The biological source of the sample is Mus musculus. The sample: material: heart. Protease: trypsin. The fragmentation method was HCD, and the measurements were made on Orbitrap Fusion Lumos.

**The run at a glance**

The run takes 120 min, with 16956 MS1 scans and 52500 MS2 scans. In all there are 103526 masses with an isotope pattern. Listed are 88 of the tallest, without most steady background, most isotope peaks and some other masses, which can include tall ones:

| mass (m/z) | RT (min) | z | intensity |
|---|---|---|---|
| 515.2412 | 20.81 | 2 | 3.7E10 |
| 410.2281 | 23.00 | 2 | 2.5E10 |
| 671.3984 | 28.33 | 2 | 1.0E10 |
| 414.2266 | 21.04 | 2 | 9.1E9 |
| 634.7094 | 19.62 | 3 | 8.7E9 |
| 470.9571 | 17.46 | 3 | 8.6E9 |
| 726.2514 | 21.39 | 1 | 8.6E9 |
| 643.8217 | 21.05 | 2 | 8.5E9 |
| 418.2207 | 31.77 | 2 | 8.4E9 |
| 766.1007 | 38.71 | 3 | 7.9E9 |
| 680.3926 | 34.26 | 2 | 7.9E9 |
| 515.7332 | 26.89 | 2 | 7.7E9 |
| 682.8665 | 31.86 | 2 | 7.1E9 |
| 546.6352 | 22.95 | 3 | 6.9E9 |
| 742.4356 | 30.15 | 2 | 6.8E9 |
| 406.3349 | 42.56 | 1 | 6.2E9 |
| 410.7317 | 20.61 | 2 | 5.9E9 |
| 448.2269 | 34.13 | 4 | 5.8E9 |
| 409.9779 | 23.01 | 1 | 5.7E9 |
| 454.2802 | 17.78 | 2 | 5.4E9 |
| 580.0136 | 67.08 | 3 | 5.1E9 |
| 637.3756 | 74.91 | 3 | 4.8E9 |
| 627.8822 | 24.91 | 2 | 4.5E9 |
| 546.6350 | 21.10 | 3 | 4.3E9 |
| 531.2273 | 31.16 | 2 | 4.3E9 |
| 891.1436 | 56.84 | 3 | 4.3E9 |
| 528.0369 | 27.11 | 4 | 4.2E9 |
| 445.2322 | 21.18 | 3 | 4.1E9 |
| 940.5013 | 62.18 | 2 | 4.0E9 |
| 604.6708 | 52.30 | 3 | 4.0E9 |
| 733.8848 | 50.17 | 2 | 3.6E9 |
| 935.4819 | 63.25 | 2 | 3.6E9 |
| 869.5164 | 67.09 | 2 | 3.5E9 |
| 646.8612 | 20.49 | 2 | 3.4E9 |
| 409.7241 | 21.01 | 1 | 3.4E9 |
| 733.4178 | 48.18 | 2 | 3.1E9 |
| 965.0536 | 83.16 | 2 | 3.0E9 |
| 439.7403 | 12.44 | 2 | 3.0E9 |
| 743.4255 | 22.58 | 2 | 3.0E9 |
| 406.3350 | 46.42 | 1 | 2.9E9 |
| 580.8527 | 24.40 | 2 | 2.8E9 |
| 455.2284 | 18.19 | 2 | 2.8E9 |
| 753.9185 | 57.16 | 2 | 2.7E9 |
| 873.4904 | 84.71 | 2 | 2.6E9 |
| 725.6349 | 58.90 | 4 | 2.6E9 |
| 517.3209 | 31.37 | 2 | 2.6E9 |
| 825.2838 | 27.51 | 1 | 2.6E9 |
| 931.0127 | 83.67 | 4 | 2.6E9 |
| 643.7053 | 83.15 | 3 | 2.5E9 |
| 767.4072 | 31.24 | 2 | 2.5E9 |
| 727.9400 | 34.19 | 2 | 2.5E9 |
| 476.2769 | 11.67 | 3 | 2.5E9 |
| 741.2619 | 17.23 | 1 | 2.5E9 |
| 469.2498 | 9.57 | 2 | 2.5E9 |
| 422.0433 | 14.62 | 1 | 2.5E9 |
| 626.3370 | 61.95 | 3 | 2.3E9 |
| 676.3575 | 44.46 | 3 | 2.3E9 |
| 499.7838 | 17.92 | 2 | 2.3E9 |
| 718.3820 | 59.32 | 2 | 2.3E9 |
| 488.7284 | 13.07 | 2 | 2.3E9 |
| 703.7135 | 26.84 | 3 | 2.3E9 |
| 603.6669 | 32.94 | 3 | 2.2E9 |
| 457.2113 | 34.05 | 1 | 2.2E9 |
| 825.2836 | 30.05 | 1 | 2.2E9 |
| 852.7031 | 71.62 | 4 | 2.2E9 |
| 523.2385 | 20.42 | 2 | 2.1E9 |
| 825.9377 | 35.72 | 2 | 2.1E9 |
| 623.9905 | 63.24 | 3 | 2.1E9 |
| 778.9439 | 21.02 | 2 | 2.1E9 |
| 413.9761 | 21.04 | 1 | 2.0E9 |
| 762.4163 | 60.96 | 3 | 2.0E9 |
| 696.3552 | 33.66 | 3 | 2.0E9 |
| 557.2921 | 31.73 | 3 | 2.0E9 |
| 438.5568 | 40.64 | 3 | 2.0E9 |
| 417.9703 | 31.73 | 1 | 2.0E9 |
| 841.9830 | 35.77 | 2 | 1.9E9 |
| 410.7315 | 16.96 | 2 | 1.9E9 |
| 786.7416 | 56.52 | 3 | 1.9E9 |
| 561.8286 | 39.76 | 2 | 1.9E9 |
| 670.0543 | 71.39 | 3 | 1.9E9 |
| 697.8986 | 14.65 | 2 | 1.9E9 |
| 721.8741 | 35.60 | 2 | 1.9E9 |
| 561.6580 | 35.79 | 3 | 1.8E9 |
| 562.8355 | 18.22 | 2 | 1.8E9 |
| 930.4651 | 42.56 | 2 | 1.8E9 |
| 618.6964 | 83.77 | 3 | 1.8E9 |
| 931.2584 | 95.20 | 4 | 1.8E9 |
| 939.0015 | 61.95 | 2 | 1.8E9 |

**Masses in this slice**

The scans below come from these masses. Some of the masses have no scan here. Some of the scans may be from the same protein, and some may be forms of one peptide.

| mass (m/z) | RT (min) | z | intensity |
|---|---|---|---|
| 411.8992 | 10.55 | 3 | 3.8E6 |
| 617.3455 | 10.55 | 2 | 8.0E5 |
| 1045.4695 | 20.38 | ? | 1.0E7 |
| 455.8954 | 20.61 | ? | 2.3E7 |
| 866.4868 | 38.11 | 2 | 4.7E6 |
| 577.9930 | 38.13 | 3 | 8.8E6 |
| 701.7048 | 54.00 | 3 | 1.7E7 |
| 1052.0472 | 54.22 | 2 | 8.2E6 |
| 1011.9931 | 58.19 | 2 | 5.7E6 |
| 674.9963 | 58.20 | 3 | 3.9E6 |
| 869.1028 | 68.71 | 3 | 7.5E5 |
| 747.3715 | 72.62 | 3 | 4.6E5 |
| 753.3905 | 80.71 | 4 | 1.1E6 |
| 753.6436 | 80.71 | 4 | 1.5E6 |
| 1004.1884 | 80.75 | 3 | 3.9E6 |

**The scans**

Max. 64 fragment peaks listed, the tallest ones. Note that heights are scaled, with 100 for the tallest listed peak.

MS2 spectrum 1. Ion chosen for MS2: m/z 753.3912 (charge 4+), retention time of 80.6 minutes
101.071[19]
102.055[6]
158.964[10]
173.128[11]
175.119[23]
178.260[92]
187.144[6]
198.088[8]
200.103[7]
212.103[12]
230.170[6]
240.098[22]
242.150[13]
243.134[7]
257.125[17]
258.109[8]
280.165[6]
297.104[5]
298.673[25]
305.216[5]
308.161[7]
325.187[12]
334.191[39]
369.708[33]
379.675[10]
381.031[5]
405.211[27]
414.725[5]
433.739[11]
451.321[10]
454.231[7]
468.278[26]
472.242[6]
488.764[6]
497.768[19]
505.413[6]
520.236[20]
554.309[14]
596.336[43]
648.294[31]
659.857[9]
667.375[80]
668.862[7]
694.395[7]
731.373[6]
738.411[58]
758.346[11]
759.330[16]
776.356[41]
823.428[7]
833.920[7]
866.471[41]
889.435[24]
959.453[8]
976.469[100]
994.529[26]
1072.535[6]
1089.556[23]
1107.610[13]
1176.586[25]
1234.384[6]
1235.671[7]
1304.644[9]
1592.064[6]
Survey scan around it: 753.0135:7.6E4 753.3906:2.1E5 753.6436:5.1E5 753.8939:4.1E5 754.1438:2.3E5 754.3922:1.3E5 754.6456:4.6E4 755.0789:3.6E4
Fragment ions: y1 +R at 175.12; y3 +TE at 405.21; y4 +D at 520.24; y5 +Q at 648.29; y6 +Q at 776.36; y7 +L at 889.44; y8 +S at 976.47; y9 +I at 1089.56; y10 +S at 1176.59; y11 +Q at 1304.64; b1 +(tmtpro)-Y at 468.28; b2 +Q at 596.34; b3 +A at 667.38; b4 +A at 738.41; b5 +Q at 866.47; b6 +Q at 994.53; b7 +L at 1107.61; b8 +Q at 1235.67; y6-H2O at 758.35; y6-NH3 at 759.33; y6-H2O++ at 379.68; y9-NH3 at 1072.54; int. QA at 200.10; int. EQ-H2O at 240.10; int. QL at 242.15; int. LE at 243.13; int. QQ at 257.13; int. EQ at 258.11; int. QTLE at 472.24; imm(Q) at 101.07; imm(E) at 102.06; intact tag at 305.22
First choice: (tmtpro)-YQAAQQLQTLEQQSISLQQDTER
Probability correct: 99%

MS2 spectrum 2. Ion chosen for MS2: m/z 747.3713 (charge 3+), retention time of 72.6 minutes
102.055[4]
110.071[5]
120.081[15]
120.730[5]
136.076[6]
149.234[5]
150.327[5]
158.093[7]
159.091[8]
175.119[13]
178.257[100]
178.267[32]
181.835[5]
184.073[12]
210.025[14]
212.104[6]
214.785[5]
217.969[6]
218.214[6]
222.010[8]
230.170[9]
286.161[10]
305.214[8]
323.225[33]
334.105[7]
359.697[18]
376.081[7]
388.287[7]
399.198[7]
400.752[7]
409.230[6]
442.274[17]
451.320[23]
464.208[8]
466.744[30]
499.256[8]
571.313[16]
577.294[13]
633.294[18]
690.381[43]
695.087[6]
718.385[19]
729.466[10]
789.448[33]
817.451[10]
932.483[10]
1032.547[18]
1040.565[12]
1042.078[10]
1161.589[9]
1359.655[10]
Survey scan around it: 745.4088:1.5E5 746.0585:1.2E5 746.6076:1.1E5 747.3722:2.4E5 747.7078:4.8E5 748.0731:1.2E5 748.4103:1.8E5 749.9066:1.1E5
Fragment ions: y1 +R at 175.12; y4 +SSD at 464.21; y5 +L at 577.29; y6 +L at 690.38; y7 +V at 789.45; y9 +GW at 1032.55; y10 +E at 1161.59; b1 +(tmtpro)-H at 442.27; b2 +E at 571.31; b2++ at 286.16; b3 +F at 718.39; b3++ at 359.70; b4 +V at 817.45; b4++ at 409.23; b5 +D at 932.48; b5++ at 466.74; b8++ +M(ox)EG at 633.29; y1-NH3 at 158.09; y12-CH4SO at 1359.66; int. M(ox)EG at 334.11; imm(E) at 102.06; imm(H) at 110.07; imm(F) at 120.08; imm(W) at 159.09; intact tag at 305.21
First choice: (tmtpro)-HEFVDM(ox)EGWVLLSSDR
Probability correct: 99%

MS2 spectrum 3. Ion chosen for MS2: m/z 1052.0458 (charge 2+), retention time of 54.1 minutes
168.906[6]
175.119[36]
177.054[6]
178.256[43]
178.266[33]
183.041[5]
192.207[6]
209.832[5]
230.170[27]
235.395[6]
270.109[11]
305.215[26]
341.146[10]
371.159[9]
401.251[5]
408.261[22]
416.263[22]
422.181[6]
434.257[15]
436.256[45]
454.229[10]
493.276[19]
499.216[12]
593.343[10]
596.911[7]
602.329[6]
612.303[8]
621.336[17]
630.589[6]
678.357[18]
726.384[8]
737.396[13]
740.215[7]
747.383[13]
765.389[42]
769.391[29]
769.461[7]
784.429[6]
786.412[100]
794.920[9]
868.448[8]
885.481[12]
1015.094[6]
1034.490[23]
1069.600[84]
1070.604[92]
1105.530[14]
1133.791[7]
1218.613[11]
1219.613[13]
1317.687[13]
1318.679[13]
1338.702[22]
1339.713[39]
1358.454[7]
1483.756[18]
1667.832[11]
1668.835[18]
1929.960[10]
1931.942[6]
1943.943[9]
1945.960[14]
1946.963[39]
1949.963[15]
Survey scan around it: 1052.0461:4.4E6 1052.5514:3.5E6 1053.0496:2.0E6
Fragment ions: y1 +R at 175.12; y3 +QL at 416.26; y5 +GE at 602.33; y7 +PS at 786.41; y8 +V at 885.48; y10 +AL at 1069.60; y13 +PGD at 1338.70; y17 at 1667.83; b1 +(tmtpro)-M at 436.26; b2 +G at 493.28; b3 +Q at 621.34; b4 +G at 678.36; b5 +S at 765.39; b8 +PGD at 1034.49; b9 +A at 1105.53; b10 +L at 1218.61; b11 +V at 1317.69; y7-NH3 at 769.39; y8-NH3 at 868.45; b5-H2O at 747.38; b13-H2O at 1483.76; a1 at 408.26; a3 at 593.34; a5 at 737.40; int. PGD at 270.11; int. PGDA at 341.15; int. PSGE at 371.16; int. PGDAL at 454.23; int. PSGEQ at 499.22; int. PSGEQL at 612.30; intact tag at 305.22; y10 isotope at 1070.60; b10 isotope at 1219.61; b11 isotope at 1318.68; y17 isotope at 1668.84
First choice: (tmtpro)-MGQGSPGDALVPSGEQLR
Probability correct: 99%

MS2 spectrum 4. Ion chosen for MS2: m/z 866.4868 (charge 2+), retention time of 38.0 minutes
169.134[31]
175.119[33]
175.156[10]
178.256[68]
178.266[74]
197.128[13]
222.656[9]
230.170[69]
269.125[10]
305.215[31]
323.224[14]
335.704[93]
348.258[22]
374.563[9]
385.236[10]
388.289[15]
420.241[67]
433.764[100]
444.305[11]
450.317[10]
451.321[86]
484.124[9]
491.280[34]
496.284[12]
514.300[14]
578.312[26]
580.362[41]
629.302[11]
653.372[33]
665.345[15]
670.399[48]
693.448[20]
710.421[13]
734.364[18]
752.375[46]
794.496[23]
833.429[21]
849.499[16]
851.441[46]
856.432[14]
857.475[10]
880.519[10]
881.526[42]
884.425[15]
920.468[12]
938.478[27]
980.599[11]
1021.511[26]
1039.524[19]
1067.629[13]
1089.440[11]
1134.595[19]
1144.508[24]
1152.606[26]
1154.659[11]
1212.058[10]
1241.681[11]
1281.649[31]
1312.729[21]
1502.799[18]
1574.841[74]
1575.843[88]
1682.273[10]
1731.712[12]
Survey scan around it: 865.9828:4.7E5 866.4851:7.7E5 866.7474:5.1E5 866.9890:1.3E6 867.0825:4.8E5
Fragment ions: y1 +K(tmtpro) at 451.32; y2 +E at 580.36; y3 +L at 693.45; y4 +T at 794.50; y5 +S at 881.53; y6 +V at 980.60; y7 +S at 1067.63; y8 +S at 1154.66; y9 +S at 1241.68; y10 +A at 1312.73; b1 +(tmtpro)-D at 420.24; b2 +A at 491.28; b3 +S at 578.31; b4 +S at 665.35; b5 +S at 752.38; b6 +V at 851.44; b7 +S at 938.48; b8 +T at 1039.52; b9 +L at 1152.61; b10 +E at 1281.65; b5-H2O at 734.36; b6-H2O at 833.43; b7-H2O at 920.47; b8-H2O at 1021.51; b9-H2O at 1134.60; prec-H2O++ at 857.48; intact tag at 305.22
First choice: (tmtpro)-DASSSVSTLEK(tmtpro)
Probability correct: 99%

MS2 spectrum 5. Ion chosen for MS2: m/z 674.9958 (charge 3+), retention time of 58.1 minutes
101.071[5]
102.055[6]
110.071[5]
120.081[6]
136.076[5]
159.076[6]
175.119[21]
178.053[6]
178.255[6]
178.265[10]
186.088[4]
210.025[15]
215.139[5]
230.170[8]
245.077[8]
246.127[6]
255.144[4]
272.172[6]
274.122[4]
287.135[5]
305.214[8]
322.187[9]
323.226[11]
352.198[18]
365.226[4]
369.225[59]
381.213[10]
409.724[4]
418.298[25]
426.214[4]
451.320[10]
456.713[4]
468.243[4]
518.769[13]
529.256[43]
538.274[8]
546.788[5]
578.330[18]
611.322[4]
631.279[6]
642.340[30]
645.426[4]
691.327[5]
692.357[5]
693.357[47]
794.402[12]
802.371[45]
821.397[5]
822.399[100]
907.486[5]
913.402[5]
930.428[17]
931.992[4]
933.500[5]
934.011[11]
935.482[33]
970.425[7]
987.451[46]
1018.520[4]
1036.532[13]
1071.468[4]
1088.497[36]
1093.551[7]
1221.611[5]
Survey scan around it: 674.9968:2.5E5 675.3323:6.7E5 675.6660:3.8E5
Fragment ions: y1 +R at 175.12; y2 +P at 272.17; y3 +P at 369.23; y4 +C(cam) at 529.26; y5 +I at 642.34; y6 +C(cam) at 802.37; y7 +Q at 930.43; y8 +G at 987.45; y9 +T at 1088.50; b1 +(tmtpro)-L at 418.30; b2 +C(cam) at 578.33; b3 +D at 693.36; b4 +E at 822.40; b5 +L at 935.48; b6 +T at 1036.53; b7 +G at 1093.55; b8 +Q at 1221.61; y2-NH3 at 255.14; y3-NH3 at 352.20; y7-NH3 at 913.40; y8-NH3 at 970.43; y9-NH3 at 1071.47; b6-H2O at 1018.52; a4 at 794.40; a5 at 907.49; int. TG at 159.08; int. GQ at 186.09; int. LT at 215.14; int. DE at 245.08; int. C(cam)I-CO at 246.13; int. C(cam)I at 274.12; int. TGQ at 287.14; imm(Q) at 101.07; imm(E) at 102.06; intact tag at 305.21
First choice: (tmtpro)-LC(cam)DELTGQC(cam)IC(cam)PPR
Probability correct: 99%

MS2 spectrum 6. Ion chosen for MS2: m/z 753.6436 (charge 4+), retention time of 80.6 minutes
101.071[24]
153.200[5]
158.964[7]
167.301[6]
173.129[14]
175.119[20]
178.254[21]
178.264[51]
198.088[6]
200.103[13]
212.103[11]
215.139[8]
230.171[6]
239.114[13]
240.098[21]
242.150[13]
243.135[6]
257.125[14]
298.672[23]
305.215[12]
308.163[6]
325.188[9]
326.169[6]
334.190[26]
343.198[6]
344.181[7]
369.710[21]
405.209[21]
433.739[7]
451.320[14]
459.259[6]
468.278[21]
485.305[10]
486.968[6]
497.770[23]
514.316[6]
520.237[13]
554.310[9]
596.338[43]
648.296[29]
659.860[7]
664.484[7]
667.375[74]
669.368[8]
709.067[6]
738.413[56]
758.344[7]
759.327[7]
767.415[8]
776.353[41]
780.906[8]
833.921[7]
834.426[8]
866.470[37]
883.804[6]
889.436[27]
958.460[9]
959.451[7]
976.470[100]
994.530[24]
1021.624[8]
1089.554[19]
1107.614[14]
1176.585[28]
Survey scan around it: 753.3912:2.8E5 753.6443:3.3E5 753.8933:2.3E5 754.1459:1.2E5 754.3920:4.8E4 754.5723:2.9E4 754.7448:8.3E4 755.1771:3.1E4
Fragment ions: y1 +R at 175.12; y3 +TE at 405.21; y4 +D at 520.24; y5 +Q at 648.30; y6 +Q at 776.35; y7 +L at 889.44; y8 +S at 976.47; y9 +I at 1089.55; y10 +S at 1176.59; b1 +(tmtpro)-Y at 468.28; b2 +Q at 596.34; b3 +A at 667.38; b4 +A at 738.41; b5 +Q at 866.47; b6 +Q at 994.53; b7 +L at 1107.61; y6-H2O at 758.34; y6-NH3 at 759.33; y8-H2O at 958.46; y8-NH3 at 959.45; int. QA at 200.10; int. TL at 215.14; int. QL at 242.15; int. LE at 243.14; int. QQ at 257.13; int. LQT-H2O at 325.19; int. TLE-H2O at 326.17; int. LQT at 343.20; int. TLE at 344.18; imm(Q) at 101.07; intact tag at 305.22
First choice: (tmtpro)-YQAAQQLQTLEQQSISLQQDTER with an M+1 precursor
Probability correct: 98%

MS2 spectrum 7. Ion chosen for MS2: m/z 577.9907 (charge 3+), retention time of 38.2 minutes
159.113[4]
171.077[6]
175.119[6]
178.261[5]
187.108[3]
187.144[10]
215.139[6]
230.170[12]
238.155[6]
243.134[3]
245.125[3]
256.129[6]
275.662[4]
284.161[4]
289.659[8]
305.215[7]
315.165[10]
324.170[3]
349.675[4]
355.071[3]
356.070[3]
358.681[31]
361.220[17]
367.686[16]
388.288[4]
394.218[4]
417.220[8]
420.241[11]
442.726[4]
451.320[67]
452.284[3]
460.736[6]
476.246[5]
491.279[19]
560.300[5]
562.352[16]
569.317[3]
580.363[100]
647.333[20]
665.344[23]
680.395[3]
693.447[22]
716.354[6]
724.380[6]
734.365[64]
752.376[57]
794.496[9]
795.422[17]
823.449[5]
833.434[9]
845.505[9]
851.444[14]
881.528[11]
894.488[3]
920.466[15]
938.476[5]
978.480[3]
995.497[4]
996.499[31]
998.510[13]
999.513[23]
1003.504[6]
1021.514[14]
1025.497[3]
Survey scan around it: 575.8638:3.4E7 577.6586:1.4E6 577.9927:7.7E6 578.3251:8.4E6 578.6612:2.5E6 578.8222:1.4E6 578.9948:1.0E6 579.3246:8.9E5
The same neutral mass as scan 4, in a different charge state and at about the same time. Shared peaks include scan 4's b5, b6, b7, y1, y2, y3, y4 and y5.
Fragment ions: y1 +K(tmtpro) at 451.32; y2 +E at 580.36; y3 +L at 693.45; y4 +T at 794.50; y5 +S at 881.53; b1 +(tmtpro)-D at 420.24; b2 +A at 491.28; b4 +SS at 665.34; b5 +S at 752.38; b6 +V at 851.44; b7 +S at 938.48; y2-H2O at 562.35; y8-NH3++ at 569.32; b3-H2O at 560.30; b4-H2O at 647.33; b5-H2O at 734.37; b6-H2O at 833.43; b7-H2O at 920.47; b8-H2O at 1021.51; a5 at 724.38; a6 at 823.45; int. SV-CO at 159.11; int. SV at 187.11; int. TL-CO at 187.14; int. TL at 215.14; int. LE at 243.13; intact tag at 305.22
First choice: (tmtpro)-DASSSVSTLEK(tmtpro)
Probability correct: 99%
Likely also present: (tmtpro)-FVEDVSR [z=2] - y1 at 175.12; y3 at 361.22; y4 at 476.25; b3 at 680.40; b4 at 795.42; b5 at 894.49

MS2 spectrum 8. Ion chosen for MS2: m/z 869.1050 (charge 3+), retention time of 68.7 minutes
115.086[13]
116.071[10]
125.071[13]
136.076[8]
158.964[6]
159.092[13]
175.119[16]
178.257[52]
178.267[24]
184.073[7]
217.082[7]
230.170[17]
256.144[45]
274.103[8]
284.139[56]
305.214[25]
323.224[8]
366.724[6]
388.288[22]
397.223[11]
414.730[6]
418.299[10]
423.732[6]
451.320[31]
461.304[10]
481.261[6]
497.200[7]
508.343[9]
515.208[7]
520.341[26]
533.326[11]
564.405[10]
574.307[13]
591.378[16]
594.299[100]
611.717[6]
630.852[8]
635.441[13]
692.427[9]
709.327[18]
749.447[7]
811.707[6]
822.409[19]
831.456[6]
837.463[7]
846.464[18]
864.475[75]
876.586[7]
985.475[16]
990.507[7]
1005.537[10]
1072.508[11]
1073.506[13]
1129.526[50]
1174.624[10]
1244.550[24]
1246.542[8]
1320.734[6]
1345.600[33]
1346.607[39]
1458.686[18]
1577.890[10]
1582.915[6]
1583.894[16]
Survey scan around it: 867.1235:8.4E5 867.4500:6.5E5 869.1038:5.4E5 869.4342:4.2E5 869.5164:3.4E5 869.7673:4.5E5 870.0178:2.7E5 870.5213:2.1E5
Fragment ions: y1 +R at 175.12; y6 at 594.30; y7 +D at 709.33; y8 +L at 822.41; y9 +Y at 985.48; y10 +S at 1072.51; y11 +G at 1129.53; y12 +D at 1244.55; y13 +T at 1345.60; y14 +L at 1458.69; b2 +SK(tmtpro) at 520.34; b3 +A at 591.38; b4 +T at 692.43; b5 +G at 749.45; b6 +D at 864.48; b8++ +PW at 574.31; b9++ +L at 630.85; b6-H2O at 846.46; b6-H2O++ at 423.73; int. TD at 217.08; int. PW-CO at 256.14; int. TGD at 274.10; int. PW at 284.14; int. PWL at 397.22; imm(Y) at 136.08; imm(W) at 159.09; intact tag at 305.21; y10 isotope at 1073.51; y13 isotope at 1346.61
First choice: SK(tmtpro)ATGDPWLTDGSYLDGSGFAR
Probability correct: 99%

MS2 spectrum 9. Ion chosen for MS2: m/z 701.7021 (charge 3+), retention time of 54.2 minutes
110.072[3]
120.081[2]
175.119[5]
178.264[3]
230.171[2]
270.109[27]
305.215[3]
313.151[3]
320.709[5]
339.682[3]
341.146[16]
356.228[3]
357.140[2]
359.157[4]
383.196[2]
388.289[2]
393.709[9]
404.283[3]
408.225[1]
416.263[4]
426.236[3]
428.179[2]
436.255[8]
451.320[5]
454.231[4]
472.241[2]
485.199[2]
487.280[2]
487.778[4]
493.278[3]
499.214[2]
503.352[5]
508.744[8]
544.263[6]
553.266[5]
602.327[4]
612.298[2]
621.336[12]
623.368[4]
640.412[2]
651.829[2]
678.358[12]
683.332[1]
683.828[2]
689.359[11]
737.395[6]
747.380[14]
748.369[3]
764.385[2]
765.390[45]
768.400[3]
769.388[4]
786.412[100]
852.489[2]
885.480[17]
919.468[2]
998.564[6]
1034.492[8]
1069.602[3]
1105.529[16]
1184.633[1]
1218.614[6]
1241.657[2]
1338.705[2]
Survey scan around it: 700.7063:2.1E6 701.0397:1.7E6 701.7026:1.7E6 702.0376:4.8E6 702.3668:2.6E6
Same neutral mass as scan 3, in a different charge state and at about the same time. The peaks in common include that scan's b10, y1, y3, y5, y7, y8, y10 and y13.
Fragment ions: y1 +R at 175.12; y3 +QL at 416.26; y5 +GE at 602.33; y6 +S at 689.36; y7 +P at 786.41; y7++ at 393.71; y8 +V at 885.48; y9 +L at 998.56; y10 +A at 1069.60; y11 +D at 1184.63; y12 +G at 1241.66; y13 +P at 1338.71; b1 +(tmtpro)-M at 436.26; b2 +G at 493.28; b3 +Q at 621.34; b4 +G at 678.36; b5 +S at 765.39; b7 +PG at 919.47; b8 +D at 1034.49; b9 +A at 1105.53; b10 +L at 1218.61; y7-H2O at 768.40; y7-NH3 at 769.39; b5-H2O at 747.38; b5-NH3 at 748.37; a5 at 737.40; int. PGD at 270.11; int. PGDA at 341.15; int. SPGD at 357.14; int. PGDAL at 454.23; int. PSGEQ at 499.21; int. PSGEQL at 612.30; intact tag at 305.22
First choice: (tmtpro)-MGQGSPGDALVPSGEQLR
Probability correct: 99%

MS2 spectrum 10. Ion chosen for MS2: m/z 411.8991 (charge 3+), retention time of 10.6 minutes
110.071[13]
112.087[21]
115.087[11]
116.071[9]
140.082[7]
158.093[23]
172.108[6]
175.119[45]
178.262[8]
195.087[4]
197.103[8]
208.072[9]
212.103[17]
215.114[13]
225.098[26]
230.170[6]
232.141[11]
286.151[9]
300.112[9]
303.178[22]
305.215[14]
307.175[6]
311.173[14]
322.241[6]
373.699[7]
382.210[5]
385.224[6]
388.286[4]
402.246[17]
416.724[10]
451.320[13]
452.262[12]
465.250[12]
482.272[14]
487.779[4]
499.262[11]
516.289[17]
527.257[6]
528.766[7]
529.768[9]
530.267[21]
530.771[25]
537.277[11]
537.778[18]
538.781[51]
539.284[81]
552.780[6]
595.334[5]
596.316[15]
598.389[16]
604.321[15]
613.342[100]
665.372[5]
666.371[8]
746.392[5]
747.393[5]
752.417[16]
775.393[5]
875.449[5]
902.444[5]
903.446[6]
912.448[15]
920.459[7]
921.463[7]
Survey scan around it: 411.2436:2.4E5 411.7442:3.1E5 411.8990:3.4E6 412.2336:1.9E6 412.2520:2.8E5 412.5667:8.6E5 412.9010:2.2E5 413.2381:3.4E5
Fragment ions: y1 +R at 175.12; y2 +G at 232.14; y3 +A at 303.18; y4 +V at 402.25; y5 +N at 516.29; y6 +P at 613.34; y6++ at 307.18; y7++ +R at 385.22; b1 +(tmtpro)-C(cam) at 465.25; b4++ +RPN at 416.72; y1-NH3 at 158.09; y2-NH3 at 215.11; y3-NH3 at 286.15; y5-NH3 at 499.26; y6-NH3 at 596.32; y7-NH3 at 752.42; b2-NH3 at 604.32; int. PNV at 311.17; int. PNVA at 382.21; imm(R-NH3) at 112.09; intact tag at 305.22
First choice: (tmtpro)-C(cam)RPNVAGR
Probability correct: 99%

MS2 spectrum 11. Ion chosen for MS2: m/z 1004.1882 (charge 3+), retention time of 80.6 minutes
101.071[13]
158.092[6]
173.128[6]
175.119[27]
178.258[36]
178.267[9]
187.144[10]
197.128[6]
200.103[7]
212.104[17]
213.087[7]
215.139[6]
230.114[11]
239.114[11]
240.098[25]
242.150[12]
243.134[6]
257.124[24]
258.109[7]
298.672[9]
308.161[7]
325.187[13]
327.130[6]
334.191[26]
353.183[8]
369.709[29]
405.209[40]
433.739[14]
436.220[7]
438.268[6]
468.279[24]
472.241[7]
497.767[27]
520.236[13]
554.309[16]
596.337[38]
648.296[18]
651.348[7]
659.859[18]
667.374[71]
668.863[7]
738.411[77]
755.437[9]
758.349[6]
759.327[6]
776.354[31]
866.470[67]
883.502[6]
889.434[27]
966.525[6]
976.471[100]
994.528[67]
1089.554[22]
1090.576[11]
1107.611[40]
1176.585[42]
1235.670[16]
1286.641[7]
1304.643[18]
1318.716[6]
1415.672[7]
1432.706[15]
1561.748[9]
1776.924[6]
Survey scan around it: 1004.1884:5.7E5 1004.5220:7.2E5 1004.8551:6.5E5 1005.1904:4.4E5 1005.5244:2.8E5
Same neutral mass as scan 1, at another charge and at about the same time. The peaks in common include that scan's y4, y5, y6, y7, y8, y9, y10 and y11.
Fragment ions: y1 +R at 175.12; y3 +TE at 405.21; y4 +D at 520.24; y5 +Q at 648.30; y6 +Q at 776.35; y7 +L at 889.43; y8 +S at 976.47; y9 +I at 1089.55; y10 +S at 1176.59; y11 +Q at 1304.64; y12 +Q at 1432.71; y13 +E at 1561.75; b1 +(tmtpro)-Y at 468.28; b2 +Q at 596.34; b3 +A at 667.37; b4 +A at 738.41; b5 +Q at 866.47; b6 +Q at 994.53; b7 +L at 1107.61; b8 +Q at 1235.67; y1-NH3 at 158.09; y6-H2O at 758.35; y6-NH3 at 759.33; y7-H2O++ at 436.22; y11-H2O at 1286.64; y12-NH3 at 1415.67; b9-H2O at 1318.72; int. TL-CO at 187.14; int. TL-H2O at 197.13; int. QA at 200.10; int. QT-H2O at 212.10; int. TL at 215.14; int. QT at 230.11; int. EQ-H2O at 240.10; int. QL at 242.15; int. LE at 243.13; int. QQ at 257.12; int. EQ at 258.11; int. QTLE at 472.24; imm(Q) at 101.07
First choice: (tmtpro)-YQAAQQLQTLEQQSISLQQDTER
Probability correct: 99%

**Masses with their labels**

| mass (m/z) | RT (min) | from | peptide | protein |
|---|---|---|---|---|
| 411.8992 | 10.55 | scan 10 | (tmtpro)-C(cam)RPNVAGR | Lama5 |
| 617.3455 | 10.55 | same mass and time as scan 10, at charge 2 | (tmtpro)-C(cam)RPNVAGR | Lama5 |
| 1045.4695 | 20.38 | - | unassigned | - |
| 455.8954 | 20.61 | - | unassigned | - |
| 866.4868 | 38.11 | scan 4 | (tmtpro)-DASSSVSTLEK(tmtpro) | Lama5 |
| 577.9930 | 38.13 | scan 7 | (tmtpro)-DASSSVSTLEK(tmtpro) | Lama5 |
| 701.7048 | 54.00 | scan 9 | (tmtpro)-MGQGSPGDALVPSGEQLR | Lama5 |
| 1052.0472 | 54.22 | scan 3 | (tmtpro)-MGQGSPGDALVPSGEQLR | Lama5 |
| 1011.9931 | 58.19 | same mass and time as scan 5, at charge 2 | (tmtpro)-LC(cam)DELTGQC(cam)IC(cam)PPR | Lama5 |
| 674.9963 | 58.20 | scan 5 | (tmtpro)-LC(cam)DELTGQC(cam)IC(cam)PPR | Lama5 |
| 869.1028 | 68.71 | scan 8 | SK(tmtpro)ATGDPWLTDGSYLDGSGFAR | Lama5 |
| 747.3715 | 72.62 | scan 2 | (tmtpro)-HEFVDM(ox)EGWVLLSSDR | Lama5 |
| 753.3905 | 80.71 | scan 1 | (tmtpro)-YQAAQQLQTLEQQSISLQQDTER | Lama5 |
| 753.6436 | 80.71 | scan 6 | (tmtpro)-YQAAQQLQTLEQQSISLQQDTER with an M+1 precursor | Lama5 |
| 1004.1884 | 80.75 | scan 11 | (tmtpro)-YQAAQQLQTLEQQSISLQQDTER | Lama5 |

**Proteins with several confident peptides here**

- Scans 1, 2, 3, 4, 5, 6, 7, 8, 9, 10 and 11: 7 peptides of Laminin subunit alpha-5 (Lama5, Q61001). These scans cover residues 1495-1508, 1557-1564, 1650-1665, 2229-2251, 2298-2315, 2680-2690 and 2936-2957 of its 3718 residues.